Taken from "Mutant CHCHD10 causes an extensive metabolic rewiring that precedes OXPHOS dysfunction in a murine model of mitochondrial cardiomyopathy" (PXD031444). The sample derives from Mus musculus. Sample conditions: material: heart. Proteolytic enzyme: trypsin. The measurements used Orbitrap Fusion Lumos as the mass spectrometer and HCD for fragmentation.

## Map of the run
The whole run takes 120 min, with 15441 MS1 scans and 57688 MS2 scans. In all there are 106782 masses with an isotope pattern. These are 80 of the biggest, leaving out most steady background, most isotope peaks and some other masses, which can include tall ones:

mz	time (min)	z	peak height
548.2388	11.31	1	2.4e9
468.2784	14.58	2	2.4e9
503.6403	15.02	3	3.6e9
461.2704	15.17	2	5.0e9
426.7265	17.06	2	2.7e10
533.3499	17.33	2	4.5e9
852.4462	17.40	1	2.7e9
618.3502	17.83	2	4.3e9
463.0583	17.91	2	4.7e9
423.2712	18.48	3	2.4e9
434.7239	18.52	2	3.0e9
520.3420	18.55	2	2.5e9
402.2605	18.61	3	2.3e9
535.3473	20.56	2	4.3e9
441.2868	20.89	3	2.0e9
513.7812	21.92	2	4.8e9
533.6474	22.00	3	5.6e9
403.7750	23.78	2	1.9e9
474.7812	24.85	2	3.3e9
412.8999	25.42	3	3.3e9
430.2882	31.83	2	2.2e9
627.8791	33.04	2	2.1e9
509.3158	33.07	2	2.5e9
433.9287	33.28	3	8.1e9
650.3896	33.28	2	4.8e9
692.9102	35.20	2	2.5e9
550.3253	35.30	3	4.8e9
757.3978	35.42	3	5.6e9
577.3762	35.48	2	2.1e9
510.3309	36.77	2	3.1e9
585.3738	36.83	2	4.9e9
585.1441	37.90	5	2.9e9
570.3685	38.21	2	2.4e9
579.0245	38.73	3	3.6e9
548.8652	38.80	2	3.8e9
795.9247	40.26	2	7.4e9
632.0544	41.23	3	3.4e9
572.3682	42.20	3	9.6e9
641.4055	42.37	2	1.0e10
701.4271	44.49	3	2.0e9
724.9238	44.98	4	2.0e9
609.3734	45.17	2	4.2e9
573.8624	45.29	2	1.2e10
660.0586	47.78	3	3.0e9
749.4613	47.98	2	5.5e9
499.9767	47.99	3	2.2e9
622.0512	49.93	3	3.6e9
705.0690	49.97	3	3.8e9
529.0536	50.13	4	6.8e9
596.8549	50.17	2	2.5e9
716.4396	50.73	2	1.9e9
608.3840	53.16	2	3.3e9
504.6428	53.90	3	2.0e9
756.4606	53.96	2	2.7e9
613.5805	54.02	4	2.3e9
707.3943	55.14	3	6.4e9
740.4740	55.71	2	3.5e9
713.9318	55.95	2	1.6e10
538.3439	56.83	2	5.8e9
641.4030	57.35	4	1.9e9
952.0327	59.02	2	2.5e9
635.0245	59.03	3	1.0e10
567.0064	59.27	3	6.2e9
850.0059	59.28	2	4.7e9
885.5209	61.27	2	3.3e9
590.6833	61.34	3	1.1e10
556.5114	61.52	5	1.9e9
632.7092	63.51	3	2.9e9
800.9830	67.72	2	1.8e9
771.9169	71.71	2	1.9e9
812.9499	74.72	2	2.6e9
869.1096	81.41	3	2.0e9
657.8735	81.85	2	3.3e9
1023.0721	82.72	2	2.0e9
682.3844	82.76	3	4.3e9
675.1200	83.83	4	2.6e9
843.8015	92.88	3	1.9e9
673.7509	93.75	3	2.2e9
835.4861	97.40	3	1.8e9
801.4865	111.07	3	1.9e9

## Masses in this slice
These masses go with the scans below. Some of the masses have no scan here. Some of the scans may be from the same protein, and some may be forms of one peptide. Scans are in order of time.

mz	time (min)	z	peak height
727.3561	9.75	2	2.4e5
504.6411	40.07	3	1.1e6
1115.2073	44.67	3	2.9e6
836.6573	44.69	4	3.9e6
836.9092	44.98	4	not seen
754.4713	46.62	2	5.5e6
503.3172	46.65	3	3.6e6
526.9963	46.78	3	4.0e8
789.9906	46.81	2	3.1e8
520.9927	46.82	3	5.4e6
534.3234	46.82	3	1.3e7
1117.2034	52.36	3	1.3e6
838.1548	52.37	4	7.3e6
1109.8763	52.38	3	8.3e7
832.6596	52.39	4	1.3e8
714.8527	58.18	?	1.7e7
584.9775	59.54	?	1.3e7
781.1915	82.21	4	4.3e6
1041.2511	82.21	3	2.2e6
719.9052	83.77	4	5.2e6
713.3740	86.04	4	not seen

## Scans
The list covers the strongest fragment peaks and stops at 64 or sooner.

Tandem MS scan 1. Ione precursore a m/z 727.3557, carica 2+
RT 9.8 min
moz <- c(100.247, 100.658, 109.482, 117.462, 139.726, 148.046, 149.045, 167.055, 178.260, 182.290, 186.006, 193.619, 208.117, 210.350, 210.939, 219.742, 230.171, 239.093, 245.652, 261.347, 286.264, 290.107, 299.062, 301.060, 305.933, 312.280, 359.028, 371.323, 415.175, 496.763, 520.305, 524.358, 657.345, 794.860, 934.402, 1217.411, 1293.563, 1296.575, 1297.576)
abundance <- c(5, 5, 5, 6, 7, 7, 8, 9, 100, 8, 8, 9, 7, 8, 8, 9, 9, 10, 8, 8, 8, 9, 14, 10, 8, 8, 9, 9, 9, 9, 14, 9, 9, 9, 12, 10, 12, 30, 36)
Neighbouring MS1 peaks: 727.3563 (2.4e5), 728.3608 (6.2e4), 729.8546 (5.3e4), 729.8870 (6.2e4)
What it could be:
#1 [+304.2071]-SQPSSGSSPC[+57.0215]R (0.60)
Peak identities:
415.175 → y3-NH3
520.305 → b2
934.402 → y9

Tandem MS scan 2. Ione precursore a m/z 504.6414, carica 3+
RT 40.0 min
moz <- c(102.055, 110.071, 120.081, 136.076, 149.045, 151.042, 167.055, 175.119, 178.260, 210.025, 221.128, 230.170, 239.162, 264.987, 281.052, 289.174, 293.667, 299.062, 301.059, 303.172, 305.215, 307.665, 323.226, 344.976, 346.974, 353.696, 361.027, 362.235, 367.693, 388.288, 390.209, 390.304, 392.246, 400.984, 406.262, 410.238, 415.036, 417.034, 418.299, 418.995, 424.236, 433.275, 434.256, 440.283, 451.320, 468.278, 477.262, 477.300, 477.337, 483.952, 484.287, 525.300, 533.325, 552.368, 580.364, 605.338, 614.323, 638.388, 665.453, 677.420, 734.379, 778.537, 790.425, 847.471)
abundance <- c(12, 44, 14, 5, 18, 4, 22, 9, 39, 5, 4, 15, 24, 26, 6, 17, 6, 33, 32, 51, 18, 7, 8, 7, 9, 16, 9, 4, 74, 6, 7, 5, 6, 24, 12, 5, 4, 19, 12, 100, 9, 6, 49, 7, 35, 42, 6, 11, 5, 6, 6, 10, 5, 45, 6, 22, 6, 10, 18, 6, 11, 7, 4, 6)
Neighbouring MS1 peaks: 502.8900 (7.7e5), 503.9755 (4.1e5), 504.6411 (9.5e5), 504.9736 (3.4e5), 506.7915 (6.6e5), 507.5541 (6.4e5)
What it could be:
#1 [+304.2071]-YHELITK[+304.2071] (0.99)
Peak identities:
102.055 → immonium E
110.071 → immonium H
136.076 → immonium Y
303.172 → b2++
305.215 → tag ion
367.693 → b3++
424.236 → b4++
440.283 → a1
451.320 → y1
468.278 → b1
552.368 → y2
605.338 → b2
665.453 → y3
734.379 → b3
778.537 → y4
847.471 → b4

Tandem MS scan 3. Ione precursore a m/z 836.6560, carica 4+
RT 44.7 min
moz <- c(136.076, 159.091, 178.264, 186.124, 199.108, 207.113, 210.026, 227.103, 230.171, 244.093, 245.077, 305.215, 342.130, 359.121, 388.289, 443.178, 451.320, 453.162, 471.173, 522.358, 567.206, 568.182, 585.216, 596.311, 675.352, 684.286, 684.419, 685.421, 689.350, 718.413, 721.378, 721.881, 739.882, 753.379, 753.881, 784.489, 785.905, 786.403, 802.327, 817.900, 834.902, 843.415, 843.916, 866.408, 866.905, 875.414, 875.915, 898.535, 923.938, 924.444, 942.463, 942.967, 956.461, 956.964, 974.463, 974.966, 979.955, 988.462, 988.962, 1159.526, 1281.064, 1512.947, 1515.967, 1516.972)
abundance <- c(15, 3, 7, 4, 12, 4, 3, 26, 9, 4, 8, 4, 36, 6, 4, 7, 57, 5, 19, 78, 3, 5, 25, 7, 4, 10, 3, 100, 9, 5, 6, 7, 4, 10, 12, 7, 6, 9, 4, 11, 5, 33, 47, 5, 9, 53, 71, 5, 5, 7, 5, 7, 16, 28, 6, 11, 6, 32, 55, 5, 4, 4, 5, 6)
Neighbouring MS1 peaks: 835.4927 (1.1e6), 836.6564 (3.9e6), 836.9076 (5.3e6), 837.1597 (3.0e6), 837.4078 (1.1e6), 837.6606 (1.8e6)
What it could be:
#1 [+304.2071]-QREPTM[+15.9949]QWQEDPEPEDENVYAK[+304.2071] (0.99)
Peak identities:
136.076 → immonium Y
159.091 → immonium W
199.108 → int PT
227.103 → int EP
244.093 → int EN
245.077 → int ED
305.215 → tag ion
342.130 → int EDP
359.121 → int DEN
451.320 → y1
471.173 → int EDPE
522.358 → y2
585.216 → int PEDEN
596.311 → b7++
684.286 → int PEDENV
685.421 → y3
689.350 → b8++
718.413 → b3
753.379 → b9++
753.881 → b9++ isotope
784.489 → y4
817.900 → b10++
866.408 → b11-H2O++
866.905 → b11-NH3++
875.414 → b11++
875.915 → b11++ isotope
898.535 → y5
923.938 → b12++
924.444 → b12++ isotope
974.966 → y14-H2O++
979.955 → b13-NH3++
988.462 → b13++
988.962 → b13++ isotope

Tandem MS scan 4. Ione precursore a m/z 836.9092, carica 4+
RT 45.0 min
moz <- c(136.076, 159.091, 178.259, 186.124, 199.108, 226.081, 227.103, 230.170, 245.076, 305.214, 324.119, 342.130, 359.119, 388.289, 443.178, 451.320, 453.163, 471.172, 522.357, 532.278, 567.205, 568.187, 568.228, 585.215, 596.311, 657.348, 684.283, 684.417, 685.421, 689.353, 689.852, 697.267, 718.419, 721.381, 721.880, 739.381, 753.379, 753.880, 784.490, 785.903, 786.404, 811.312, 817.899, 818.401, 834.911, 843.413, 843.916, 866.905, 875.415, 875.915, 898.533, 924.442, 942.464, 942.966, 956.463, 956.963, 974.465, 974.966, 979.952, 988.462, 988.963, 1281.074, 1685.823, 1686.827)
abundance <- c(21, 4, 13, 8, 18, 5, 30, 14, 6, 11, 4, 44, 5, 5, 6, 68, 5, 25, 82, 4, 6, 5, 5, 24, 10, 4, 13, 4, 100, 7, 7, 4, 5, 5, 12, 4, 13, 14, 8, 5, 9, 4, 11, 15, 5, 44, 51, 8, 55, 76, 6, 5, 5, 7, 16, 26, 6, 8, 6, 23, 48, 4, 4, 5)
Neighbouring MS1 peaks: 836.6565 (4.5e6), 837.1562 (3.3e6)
What it could be:
#1 [+304.2071]-QREPTM[+15.9949]QWQEDPEPEDENVYAK[+304.2071] isolated at M+1 (0.90)
Peak identities:
136.076 → immonium Y
159.091 → immonium W
199.108 → int PT
227.103 → int EP
245.076 → int ED
305.214 → tag ion
324.119 → int EDP-H2O
342.130 → int EDP
359.119 → int DEN
451.320 → y1
471.172 → int EDPE
522.357 → y2
532.278 → b6++
568.228 → int PEPED
585.215 → int PEDEN
596.311 → b7++
684.283 → int PEDENV
685.421 → y3
689.353 → b8++
689.852 → b8++ isotope
697.267 → int PEPEDE
718.419 → b3
753.379 → b9++
753.880 → b9++ isotope
784.490 → y4
817.899 → b10++
818.401 → b10++ isotope
866.905 → b11-NH3++
875.415 → b11++
875.915 → b11++ isotope
898.533 → y5
974.966 → y14-H2O++
979.952 → b13-NH3++
988.462 → b13++
988.963 → b13++ isotope
1685.823 → b11-CH4SO
1686.827 → b11-CH4SO isotope

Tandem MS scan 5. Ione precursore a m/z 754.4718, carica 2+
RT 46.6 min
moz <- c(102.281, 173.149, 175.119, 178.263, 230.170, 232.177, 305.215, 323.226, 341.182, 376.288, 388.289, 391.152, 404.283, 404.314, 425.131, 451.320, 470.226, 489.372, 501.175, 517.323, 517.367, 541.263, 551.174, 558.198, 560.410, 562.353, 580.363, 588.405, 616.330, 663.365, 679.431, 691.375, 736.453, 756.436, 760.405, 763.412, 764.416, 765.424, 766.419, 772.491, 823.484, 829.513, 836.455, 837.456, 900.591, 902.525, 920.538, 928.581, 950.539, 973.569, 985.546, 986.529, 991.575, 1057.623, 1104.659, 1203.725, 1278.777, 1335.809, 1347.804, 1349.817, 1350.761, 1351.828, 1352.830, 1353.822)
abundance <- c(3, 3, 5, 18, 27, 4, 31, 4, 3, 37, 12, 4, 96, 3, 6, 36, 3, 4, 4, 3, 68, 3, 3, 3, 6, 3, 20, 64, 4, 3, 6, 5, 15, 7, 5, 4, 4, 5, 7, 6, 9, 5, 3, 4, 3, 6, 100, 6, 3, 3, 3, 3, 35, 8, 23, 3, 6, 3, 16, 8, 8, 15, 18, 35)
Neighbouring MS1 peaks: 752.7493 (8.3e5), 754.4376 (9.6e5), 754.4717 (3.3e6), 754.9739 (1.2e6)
What it could be:
#1 [+304.2071]-VIAPSGVEK[+304.2071] (0.99)
Peak identities:
305.215 → tag ion
341.182 → int PSGV
376.288 → a1
404.283 → b1
451.320 → y1
470.226 → int PSGVE
489.372 → a2
517.367 → b2
560.410 → a3
562.353 → y2-H2O
580.363 → y2
588.405 → b3
679.431 → y3
736.453 → y4
772.491 → b5
823.484 → y5
829.513 → b6
902.525 → y6-H2O
920.538 → y6
928.581 → b7
973.569 → y7-H2O
991.575 → y7
1057.623 → b8
1104.659 → y8

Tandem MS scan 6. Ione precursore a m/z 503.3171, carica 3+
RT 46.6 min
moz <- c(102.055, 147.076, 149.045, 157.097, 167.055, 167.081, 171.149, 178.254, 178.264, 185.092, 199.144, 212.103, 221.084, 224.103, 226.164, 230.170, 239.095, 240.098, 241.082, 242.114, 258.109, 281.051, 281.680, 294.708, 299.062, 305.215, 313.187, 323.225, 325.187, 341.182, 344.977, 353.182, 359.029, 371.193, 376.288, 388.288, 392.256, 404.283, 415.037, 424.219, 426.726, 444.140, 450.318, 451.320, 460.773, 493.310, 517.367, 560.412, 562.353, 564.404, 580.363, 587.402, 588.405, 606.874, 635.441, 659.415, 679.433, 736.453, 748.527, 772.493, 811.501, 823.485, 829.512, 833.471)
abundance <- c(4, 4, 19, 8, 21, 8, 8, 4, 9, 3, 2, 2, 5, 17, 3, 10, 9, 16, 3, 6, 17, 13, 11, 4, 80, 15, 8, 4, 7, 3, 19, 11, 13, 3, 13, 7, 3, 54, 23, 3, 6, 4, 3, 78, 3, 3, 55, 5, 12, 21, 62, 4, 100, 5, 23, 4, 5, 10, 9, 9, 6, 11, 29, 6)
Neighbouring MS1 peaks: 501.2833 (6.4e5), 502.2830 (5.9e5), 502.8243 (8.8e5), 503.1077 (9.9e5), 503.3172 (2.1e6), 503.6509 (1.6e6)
Same neutral mass as scan 5, in a different charge state and at about the same time. The peaks in common include that scan's b3, b5, b6, y1, y2, y3, y4 and y5.
What it could be:
#1 [+304.2071]-VIAPSGVEK[+304.2071] (0.99)
Peak identities:
102.055 → immonium E
157.097 → int GV
167.081 → int PS-H2O
185.092 → int PS
224.103 → int PSG-H2O
226.164 → y1++
242.114 → int PSG
281.680 → y2-H2O++
305.215 → tag ion
341.182 → int PSGV
376.288 → a1
404.283 → b1
451.320 → y1
460.773 → y6++
517.367 → b2
560.412 → a3
562.353 → y2-H2O
580.363 → y2
588.405 → b3
679.433 → y3
736.453 → y4
772.493 → b5
811.501 → b6-H2O
823.485 → y5
829.512 → b6

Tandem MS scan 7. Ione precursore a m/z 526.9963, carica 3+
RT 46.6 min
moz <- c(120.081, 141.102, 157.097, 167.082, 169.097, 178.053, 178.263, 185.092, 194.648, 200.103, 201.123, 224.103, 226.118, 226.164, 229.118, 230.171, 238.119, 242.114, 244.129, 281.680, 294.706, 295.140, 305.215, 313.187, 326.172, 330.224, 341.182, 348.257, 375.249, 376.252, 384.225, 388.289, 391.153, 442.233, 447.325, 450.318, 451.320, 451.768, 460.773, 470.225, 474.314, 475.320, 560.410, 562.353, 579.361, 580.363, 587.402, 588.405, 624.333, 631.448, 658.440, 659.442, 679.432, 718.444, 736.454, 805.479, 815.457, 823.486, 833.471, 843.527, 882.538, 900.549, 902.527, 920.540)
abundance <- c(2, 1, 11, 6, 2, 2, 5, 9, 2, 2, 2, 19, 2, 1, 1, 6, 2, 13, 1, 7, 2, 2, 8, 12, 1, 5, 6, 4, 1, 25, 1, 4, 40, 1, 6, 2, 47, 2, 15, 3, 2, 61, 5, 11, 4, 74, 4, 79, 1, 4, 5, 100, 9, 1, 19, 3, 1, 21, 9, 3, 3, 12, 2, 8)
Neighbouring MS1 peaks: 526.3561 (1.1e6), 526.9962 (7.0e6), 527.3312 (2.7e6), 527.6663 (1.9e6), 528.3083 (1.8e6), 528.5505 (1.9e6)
Compared with scan 6, the neutral mass is about 71.04 Da heavier. Recurring here: that scan's y1, y1++, y2, y3, y4, y5 and y6++. Shifted by that mass: scan 6's b1 to 475.320 (b2 here), b2 to 588.405 (b3 here), b3 to 659.442 (b4 here), b5 to 843.527 (b6 here), b6 to 900.549 (b7 here).
What it could be:
#1 [+304.2071]-AVIAPSGVEK[+304.2071] (0.99)
Peak identities:
141.102 → int AP-CO
157.097 → int GV
167.082 → int PS-H2O
169.097 → int AP
185.092 → int PS
201.123 → int VE-CO
224.103 → int PSG-H2O
226.118 → int SGV-H2O
226.164 → y1++
229.118 → int VE
242.114 → int PSG
244.129 → int SGV
281.680 → y2-H2O++
305.215 → tag ion
341.182 → int PSGV
348.257 → a1
376.252 → b1
447.325 → a2
451.320 → y1
451.768 → y6-H2O++
460.773 → y6++
470.225 → int PSGVE
475.320 → b2
560.410 → a3
562.353 → y2-H2O
580.363 → y2
588.405 → b3
631.448 → a4
659.442 → b4
679.432 → y3
718.444 → y4-H2O
736.454 → y4
805.479 → y5-H2O
823.486 → y5
843.527 → b6
882.538 → b7-H2O
900.549 → b7
902.527 → y6-H2O
920.540 → y6

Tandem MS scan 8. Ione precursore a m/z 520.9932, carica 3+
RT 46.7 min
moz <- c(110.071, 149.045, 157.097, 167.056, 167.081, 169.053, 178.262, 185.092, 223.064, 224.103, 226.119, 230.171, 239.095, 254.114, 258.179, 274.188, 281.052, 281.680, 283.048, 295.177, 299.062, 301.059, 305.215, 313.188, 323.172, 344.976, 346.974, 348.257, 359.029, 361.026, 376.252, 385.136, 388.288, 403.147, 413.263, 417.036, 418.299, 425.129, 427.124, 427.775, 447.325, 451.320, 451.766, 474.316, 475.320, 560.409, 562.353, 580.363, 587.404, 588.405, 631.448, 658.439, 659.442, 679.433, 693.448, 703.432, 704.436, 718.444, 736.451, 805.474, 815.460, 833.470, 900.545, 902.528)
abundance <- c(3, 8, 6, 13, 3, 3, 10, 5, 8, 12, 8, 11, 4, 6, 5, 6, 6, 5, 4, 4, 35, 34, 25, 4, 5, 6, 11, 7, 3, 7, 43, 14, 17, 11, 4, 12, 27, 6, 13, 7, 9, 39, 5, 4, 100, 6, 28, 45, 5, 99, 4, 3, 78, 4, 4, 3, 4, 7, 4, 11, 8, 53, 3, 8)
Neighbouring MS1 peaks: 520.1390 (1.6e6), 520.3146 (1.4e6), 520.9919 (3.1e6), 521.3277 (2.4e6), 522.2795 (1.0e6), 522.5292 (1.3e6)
What it could be: unassigned

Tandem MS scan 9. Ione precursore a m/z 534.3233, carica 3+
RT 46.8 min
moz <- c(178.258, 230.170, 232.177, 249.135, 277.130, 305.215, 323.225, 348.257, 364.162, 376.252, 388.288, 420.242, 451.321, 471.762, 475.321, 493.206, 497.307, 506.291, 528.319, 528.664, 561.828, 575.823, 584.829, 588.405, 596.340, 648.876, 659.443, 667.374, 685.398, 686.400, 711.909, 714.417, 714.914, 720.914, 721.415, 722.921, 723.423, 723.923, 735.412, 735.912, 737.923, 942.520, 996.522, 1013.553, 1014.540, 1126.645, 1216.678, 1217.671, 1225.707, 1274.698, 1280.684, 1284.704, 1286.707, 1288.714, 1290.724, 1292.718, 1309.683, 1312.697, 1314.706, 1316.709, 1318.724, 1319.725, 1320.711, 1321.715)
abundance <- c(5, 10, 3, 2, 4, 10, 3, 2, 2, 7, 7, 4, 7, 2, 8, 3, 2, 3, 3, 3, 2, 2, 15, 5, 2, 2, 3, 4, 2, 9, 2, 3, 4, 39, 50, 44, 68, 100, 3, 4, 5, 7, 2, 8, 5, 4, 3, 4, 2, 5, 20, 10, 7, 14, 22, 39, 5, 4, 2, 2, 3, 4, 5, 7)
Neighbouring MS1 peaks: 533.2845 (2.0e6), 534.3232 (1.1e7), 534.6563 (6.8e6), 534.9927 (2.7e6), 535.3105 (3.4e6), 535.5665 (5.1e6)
What it could be:
#1 [+304.2071]-AVIAPSGVEK[+304.2071] and a sodium ion in place of a proton (+21.982 Da), position not fixed by the fragments (0.40)
Peak identities:
305.215 → tag ion
348.257 → a1
376.252 → b1
451.321 → y1
471.762 → y6++
475.321 → b2
528.319 → p-H2O+++
588.405 → b3
659.443 → b4
942.520 → y6
996.522 → y7-NH3
1013.553 → y7
1126.645 → y8
1225.707 → y9

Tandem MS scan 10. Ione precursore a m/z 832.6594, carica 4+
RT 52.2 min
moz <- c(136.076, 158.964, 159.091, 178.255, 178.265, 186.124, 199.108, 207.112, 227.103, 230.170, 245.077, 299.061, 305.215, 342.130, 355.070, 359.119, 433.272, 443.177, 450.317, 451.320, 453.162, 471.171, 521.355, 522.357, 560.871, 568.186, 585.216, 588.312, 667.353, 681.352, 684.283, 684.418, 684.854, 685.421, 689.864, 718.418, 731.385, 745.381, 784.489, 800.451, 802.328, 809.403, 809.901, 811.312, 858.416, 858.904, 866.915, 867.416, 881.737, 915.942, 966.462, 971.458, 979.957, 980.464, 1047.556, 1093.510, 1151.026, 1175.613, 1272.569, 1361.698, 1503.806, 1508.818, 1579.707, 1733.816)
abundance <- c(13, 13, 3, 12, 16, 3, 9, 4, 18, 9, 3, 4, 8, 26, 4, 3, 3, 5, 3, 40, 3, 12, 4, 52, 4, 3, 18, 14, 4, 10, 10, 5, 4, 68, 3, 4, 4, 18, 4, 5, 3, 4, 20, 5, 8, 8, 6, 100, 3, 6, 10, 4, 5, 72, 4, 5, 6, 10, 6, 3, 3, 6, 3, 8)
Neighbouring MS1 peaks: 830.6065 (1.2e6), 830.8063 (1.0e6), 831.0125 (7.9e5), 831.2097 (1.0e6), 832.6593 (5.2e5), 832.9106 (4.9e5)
Relative to scan 3, this peptide measures about 15.99 Da lighter. Shared peaks include scan 3's b3, y1, y2, y3 and y4. Shifted by that mass, divided by the ion's charge: scan 3's b7++ to 588.312, b8++ to 681.352, b9++ to 745.381, b10++ to 809.901, b11++ to 867.416.
What it could be:
#1 [+304.2071]-QREPTMQWQEDPEPEDENVYAK[+304.2071] (0.99)
Peak identities:
136.076 → immonium Y
159.091 → immonium W
199.108 → int PT
227.103 → int EP
245.077 → int ED
305.215 → tag ion
342.130 → int EDP
359.119 → int DEN
433.272 → b1
451.320 → y1
471.171 → int EDPE
522.357 → y2
585.216 → int PEDEN
588.312 → b7++
681.352 → b8++
684.283 → int PEDENV
684.854 → y9++
685.421 → y3
718.418 → b3
745.381 → b9++
784.489 → y4
809.901 → b10++
858.416 → b11-H2O++
858.904 → b11-NH3++
867.416 → b11++
915.942 → b12++
971.458 → b13-H2O++
980.464 → b13++
1047.556 → b6
1093.510 → b15++
1151.026 → b16++
1175.613 → b7
1272.569 → b18++
1361.698 → b8
1733.816 → b11

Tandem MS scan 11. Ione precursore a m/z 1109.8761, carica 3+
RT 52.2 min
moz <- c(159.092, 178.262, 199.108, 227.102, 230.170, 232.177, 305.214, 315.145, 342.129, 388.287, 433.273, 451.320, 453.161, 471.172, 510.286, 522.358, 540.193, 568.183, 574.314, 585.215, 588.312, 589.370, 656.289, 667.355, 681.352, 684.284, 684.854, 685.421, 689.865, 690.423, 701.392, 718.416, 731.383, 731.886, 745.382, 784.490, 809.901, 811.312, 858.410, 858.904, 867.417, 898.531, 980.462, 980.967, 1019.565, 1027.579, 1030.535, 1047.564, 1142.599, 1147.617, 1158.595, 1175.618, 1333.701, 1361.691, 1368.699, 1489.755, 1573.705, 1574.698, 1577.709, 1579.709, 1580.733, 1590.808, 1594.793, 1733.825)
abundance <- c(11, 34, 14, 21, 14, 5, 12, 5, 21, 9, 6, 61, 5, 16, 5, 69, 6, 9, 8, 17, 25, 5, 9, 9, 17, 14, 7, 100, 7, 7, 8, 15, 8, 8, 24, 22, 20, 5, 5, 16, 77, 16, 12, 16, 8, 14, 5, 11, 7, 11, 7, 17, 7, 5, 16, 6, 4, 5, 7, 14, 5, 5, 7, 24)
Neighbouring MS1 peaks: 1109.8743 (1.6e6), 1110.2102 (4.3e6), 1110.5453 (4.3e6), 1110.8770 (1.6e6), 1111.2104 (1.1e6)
The same neutral mass as scan 10, in a different charge state and at about the same time. Shared peaks include that scan's b11, b11++, b13++, y1, y2, y3, y4 and y9++.
What it could be:
#1 [+304.2071]-QREPTMQWQEDPEPEDENVYAK[+304.2071] (0.99)
Peak identities:
159.092 → immonium W
199.108 → int PT
227.102 → int EP
305.214 → tag ion
315.145 → int QW
342.129 → int EDP
433.273 → b1
451.320 → y1
471.172 → int EDPE
522.358 → y2
585.215 → int PEDEN
588.312 → b7++
589.370 → b2
681.352 → b8++
684.284 → int PEDENV
684.854 → y9++
685.421 → y3
690.423 → a3
701.392 → b3-NH3
718.416 → b3
745.382 → b9++
784.490 → y4
809.901 → b10++
858.410 → b11-H2O++
858.904 → b11-NH3++
867.417 → b11++
898.531 → y5
980.462 → b13++
980.967 → b13++ isotope
1019.565 → a6
1027.579 → y6
1030.535 → b6-NH3
1047.564 → b6
1142.599 → y7
1147.617 → a7
1158.595 → b7-NH3
1175.618 → b7
1333.701 → a8
1361.691 → b8
1368.699 → y9
1489.755 → b9
1594.793 → y11
1733.825 → b11

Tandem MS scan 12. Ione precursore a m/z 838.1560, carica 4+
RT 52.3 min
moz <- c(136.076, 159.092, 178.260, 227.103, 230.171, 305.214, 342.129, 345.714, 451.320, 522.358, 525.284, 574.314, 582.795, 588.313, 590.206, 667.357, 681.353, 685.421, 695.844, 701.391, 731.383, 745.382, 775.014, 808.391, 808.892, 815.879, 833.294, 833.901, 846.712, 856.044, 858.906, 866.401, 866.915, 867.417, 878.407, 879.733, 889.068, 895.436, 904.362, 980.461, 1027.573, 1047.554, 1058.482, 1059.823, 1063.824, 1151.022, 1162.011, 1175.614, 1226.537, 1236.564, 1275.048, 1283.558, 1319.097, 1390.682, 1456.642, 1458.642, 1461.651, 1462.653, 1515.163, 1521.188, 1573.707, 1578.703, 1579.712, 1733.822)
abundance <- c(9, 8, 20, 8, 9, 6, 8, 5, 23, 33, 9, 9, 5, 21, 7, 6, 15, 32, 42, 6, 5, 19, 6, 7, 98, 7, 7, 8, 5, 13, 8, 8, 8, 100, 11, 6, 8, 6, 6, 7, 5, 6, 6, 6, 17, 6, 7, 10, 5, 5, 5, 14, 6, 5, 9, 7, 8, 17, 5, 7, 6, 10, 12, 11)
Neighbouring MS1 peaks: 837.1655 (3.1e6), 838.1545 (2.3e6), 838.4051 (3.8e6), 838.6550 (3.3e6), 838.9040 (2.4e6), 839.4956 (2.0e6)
Relative to scan 10, this peptide measures about 21.99 Da heavier. The peaks in common include scan 10's b9++, b11, b11++, b13++, b16++, y1, y2 and y3. Moved by the same mass, divided by the ion's charge: scan 10's b18++ to 1283.558, y9++ to 695.844.
What it could be:
#1 [+304.2071]-QREPTMQWQEDPEPEDENVYAK[+304.2071] and a sodium ion in place of a proton (+21.982 Da), position not fixed by the fragments (0.90)
Peak identities:
136.076 → immonium Y
159.092 → immonium W
227.103 → int EP
305.214 → tag ion
342.129 → int EDP
451.320 → y1
522.358 → y2
525.284 → y6++
582.795 → y7++
588.313 → b7++
681.353 → b8++
685.421 → y3
695.844 → y9++
701.391 → b3-NH3
745.382 → b9++
808.892 → y11++
833.901 → p-NH3++++
858.906 → b11-NH3++
866.401 → y12++
867.417 → b11++
980.461 → b13++
1047.554 → b6
1151.022 → b16++
1175.614 → b7
1226.537 → b17++
1275.048 → b18-NH3++
1283.558 → b18++
1390.682 → y9
1733.822 → b11

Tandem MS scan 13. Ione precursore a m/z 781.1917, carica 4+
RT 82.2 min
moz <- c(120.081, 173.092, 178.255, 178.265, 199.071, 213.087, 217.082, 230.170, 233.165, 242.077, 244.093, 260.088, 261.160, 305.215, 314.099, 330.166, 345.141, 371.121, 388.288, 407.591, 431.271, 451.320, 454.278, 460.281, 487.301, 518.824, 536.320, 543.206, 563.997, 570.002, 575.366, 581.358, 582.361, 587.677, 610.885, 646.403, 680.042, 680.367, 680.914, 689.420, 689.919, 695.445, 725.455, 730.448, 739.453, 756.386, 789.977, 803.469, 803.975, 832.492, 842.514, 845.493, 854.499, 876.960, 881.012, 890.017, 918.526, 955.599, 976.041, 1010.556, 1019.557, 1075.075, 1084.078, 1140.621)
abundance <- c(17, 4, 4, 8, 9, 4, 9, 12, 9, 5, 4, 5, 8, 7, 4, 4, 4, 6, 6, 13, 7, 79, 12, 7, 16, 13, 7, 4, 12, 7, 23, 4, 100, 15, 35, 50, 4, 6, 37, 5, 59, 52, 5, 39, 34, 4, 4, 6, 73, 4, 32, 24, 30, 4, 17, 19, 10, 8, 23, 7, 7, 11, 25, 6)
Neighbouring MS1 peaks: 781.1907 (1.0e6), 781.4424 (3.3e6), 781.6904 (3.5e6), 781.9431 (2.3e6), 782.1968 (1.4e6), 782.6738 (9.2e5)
What it could be:
#1 [+304.2071]-K[+304.2071]NGQLAASVETAGDSELFLMK[+304.2071] (0.99)
Peak identities:
120.081 → immonium F
173.092 → int TA
199.071 → int SE-H2O
217.082 → int SE
233.165 → int LF-CO
242.077 → int GDS-H2O
244.093 → int AGD
260.088 → int GDS
261.160 → int LF
305.215 → tag ion
330.166 → int VET
345.141 → int TAGD
451.320 → y1
518.824 → b4++
575.366 → b5++
582.361 → y2
610.885 → b6++
646.403 → b7++
680.914 → b8-H2O++
689.919 → b8++
695.445 → y3
730.448 → b9-H2O++
739.453 → b9++
803.975 → b10++
842.514 → y4
845.493 → b11-H2O++
854.499 → b11++
881.012 → b12-H2O++
890.017 → b12++
918.526 → b13++
955.599 → y5
976.041 → b14++
1010.556 → b15-H2O++
1019.557 → b15++
1075.075 → b16-H2O++
1084.078 → b16++
1140.621 → b17++

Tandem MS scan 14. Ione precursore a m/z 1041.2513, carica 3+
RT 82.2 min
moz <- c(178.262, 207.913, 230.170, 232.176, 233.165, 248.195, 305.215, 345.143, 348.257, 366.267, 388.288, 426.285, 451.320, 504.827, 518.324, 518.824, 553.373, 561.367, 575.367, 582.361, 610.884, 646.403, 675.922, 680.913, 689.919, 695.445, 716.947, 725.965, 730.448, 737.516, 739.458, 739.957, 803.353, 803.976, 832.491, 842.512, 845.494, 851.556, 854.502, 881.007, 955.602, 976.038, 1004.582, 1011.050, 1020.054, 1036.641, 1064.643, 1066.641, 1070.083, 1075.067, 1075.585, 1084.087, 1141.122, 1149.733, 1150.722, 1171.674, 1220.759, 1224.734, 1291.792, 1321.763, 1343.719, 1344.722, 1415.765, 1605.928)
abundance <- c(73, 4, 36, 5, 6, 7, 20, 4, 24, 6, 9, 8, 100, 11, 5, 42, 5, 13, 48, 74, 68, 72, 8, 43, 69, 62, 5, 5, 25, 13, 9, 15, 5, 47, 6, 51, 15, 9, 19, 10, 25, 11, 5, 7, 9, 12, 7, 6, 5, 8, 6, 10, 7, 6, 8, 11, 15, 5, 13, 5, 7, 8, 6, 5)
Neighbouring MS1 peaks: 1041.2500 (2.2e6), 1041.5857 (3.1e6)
The same neutral mass as scan 13, in a different charge state and at about the same time. Shared peaks include scan 13's b11++, b14++, b16++, y1, y2, y3, y4 and y5.
What it could be:
#1 [+304.2071]-K[+304.2071]NGQLAASVETAGDSELFLMK[+304.2071] (0.99)
Peak identities:
305.215 → tag ion
345.143 → int TAGD
426.285 → b2++
451.320 → y1
518.824 → b4++
575.367 → b5++
582.361 → y2
610.884 → b6++
646.403 → b7++
680.913 → b8-H2O++
689.919 → b8++
695.445 → y3
730.448 → b9-H2O++
737.516 → b1
739.458 → b9++
739.957 → b9++ isotope
803.976 → b10++
842.512 → y4
845.494 → b11-H2O++
851.556 → b2
854.502 → b11++
881.007 → b12-H2O++
955.602 → y5
976.038 → b14++
1011.050 → b15-NH3++
1036.641 → b4
1066.641 → y6-H2O
1075.067 → b16-H2O++
1084.087 → b16++
1149.733 → b5
1171.674 → y7
1220.759 → b6
1291.792 → b7
1343.719 → y9
1344.722 → y9 isotope

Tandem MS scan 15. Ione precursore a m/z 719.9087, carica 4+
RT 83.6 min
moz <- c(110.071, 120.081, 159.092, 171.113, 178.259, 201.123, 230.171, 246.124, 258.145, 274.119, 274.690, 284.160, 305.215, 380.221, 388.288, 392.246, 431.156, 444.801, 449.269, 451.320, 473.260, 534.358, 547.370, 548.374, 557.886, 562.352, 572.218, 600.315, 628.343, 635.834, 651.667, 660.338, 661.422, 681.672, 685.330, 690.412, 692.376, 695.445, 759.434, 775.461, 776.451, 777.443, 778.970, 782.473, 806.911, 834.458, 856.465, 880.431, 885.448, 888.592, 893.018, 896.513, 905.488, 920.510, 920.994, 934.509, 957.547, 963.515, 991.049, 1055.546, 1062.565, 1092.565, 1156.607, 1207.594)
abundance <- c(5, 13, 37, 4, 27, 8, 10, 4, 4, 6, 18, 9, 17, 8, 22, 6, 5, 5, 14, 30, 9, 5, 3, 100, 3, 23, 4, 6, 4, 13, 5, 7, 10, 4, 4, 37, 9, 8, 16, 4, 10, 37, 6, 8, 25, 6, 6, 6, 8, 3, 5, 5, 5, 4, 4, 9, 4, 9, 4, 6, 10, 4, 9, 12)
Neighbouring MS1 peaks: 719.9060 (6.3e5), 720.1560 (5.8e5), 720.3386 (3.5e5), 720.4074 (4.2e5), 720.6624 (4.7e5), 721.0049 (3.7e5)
What it could be:
#1 [+304.2071]-SGLQSWEDIDK[+304.2071]LNSFPK[+304.2071] (0.99)
Peak identities:
120.081 → immonium F
159.092 → immonium W
171.113 → int GL
246.124 → int SW-CO
274.119 → int SW
274.690 → y2++
305.215 → tag ion
392.246 → b1
431.156 → int WED
449.269 → b2
451.320 → y1
534.358 → a3
548.374 → y2
562.352 → b3
661.422 → int IDK[+304.2071]
690.412 → b4
695.445 → y3
759.434 → b5-H2O
775.461 → int DK[+304.2071]LN
776.451 → int DIDK[+304.2071]
777.443 → b5
778.970 → y8++
782.473 → y4
893.018 → y10++
896.513 → y5
934.509 → b11++
957.547 → y11++
963.515 → b6
991.049 → b12++
1092.565 → b7
1156.607 → b15-NH3++
1207.594 → b8

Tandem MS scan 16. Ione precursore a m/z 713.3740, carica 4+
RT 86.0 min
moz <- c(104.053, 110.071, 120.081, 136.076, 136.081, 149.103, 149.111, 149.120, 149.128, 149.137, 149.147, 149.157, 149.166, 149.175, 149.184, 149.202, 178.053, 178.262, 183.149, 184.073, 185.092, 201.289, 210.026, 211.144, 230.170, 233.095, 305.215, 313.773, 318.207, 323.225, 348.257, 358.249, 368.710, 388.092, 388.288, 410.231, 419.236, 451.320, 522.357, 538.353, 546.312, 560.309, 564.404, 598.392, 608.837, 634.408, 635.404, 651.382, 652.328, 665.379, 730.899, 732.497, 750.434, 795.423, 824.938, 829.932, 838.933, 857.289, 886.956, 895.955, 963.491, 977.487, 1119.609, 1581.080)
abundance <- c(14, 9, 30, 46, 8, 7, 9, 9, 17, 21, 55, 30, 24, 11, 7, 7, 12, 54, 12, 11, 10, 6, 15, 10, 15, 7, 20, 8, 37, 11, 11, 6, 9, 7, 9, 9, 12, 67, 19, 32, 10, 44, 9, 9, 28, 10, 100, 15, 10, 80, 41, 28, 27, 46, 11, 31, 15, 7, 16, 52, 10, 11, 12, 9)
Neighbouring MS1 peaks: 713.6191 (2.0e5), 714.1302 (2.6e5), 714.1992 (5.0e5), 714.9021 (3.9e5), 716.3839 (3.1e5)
What it could be:
#1 [+304.2071]-YREVN[-17.0265]GLPIMESNYFDPSK[+304.2071] (0.65)
Peak identities:
104.053 → immonium M
120.081 → immonium F
136.076 → immonium Y
183.149 → int LP-CO
185.092 → int PS
211.144 → int LP
305.215 → tag ion
318.207 → y3++
451.320 → y1
538.353 → y2
560.309 → b7++
608.837 → b8++
635.404 → y3
665.379 → b9++
730.899 → b10++
750.434 → y4
795.423 → b11++
829.932 → b12-H2O++
838.933 → b12++
886.956 → b13-H2O++
895.955 → b13++
977.487 → b14++
1119.609 → b7

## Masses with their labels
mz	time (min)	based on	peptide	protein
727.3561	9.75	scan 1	[+304.2071]-SQPSSGSSPC[+57.0215]R (uncertain)	Afap1, if the peptide is right
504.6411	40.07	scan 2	[+304.2071]-YHELITK[+304.2071]	Tbcel
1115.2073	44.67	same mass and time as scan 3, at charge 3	[+304.2071]-QREPTM[+15.9949]QWQEDPEPEDENVYAK[+304.2071]	Ndufb11
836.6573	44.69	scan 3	[+304.2071]-QREPTM[+15.9949]QWQEDPEPEDENVYAK[+304.2071]	Ndufb11
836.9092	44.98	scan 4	[+304.2071]-QREPTM[+15.9949]QWQEDPEPEDENVYAK[+304.2071] isolated at M+1	Ndufb11
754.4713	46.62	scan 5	[+304.2071]-VIAPSGVEK[+304.2071]	Ndufb11
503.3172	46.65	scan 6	[+304.2071]-VIAPSGVEK[+304.2071]	Ndufb11
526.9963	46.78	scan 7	[+304.2071]-AVIAPSGVEK[+304.2071]	Ndufb11
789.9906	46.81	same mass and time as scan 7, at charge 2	[+304.2071]-AVIAPSGVEK[+304.2071]	Ndufb11
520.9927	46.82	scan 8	unknown	-
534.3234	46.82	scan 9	[+304.2071]-AVIAPSGVEK[+304.2071] + a sodium ion in place of a proton (+21.982 Da) (site open) (only a guess)	Ndufb11, if the peptide is right
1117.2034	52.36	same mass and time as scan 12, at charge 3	[+304.2071]-QREPTMQWQEDPEPEDENVYAK[+304.2071], carrying a sodium ion in place of a proton (+21.982 Da) at an undetermined site	Ndufb11
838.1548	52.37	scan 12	[+304.2071]-QREPTMQWQEDPEPEDENVYAK[+304.2071] + a sodium ion in place of a proton (+21.982 Da) (site open)	Ndufb11
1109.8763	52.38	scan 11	[+304.2071]-QREPTMQWQEDPEPEDENVYAK[+304.2071]	Ndufb11
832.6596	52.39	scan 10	[+304.2071]-QREPTMQWQEDPEPEDENVYAK[+304.2071]	Ndufb11
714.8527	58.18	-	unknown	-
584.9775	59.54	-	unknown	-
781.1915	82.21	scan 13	[+304.2071]-K[+304.2071]NGQLAASVETAGDSELFLMK[+304.2071]	Fscn1
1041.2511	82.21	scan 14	[+304.2071]-K[+304.2071]NGQLAASVETAGDSELFLMK[+304.2071]	Fscn1
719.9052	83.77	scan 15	[+304.2071]-SGLQSWEDIDK[+304.2071]LNSFPK[+304.2071]	Tbcel
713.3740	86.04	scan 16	[+304.2071]-YREVN[-17.0265]GLPIMESNYFDPSK[+304.2071] (uncertain)	Ndufb11, if the peptide is right

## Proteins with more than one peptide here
- Scans 2 and 15: 2 peptides of Tubulin-specific chaperone cofactor E-like protein (Tbcel, Q8C5W3). These scans cover residues 237-253 and 320-326 of its 424 residues.
- Scans 3, 4, 5, 6, 7, 10, 11 and 12: 3 peptides of NADH dehydrogenase [ubiquinone] 1 beta subcomplex subunit 11, mitochondrial (Ndufb11, O09111). These scans cover residues 34-43 and 46-67 of its 151 residues. Scans 9 and 16 may belong here too.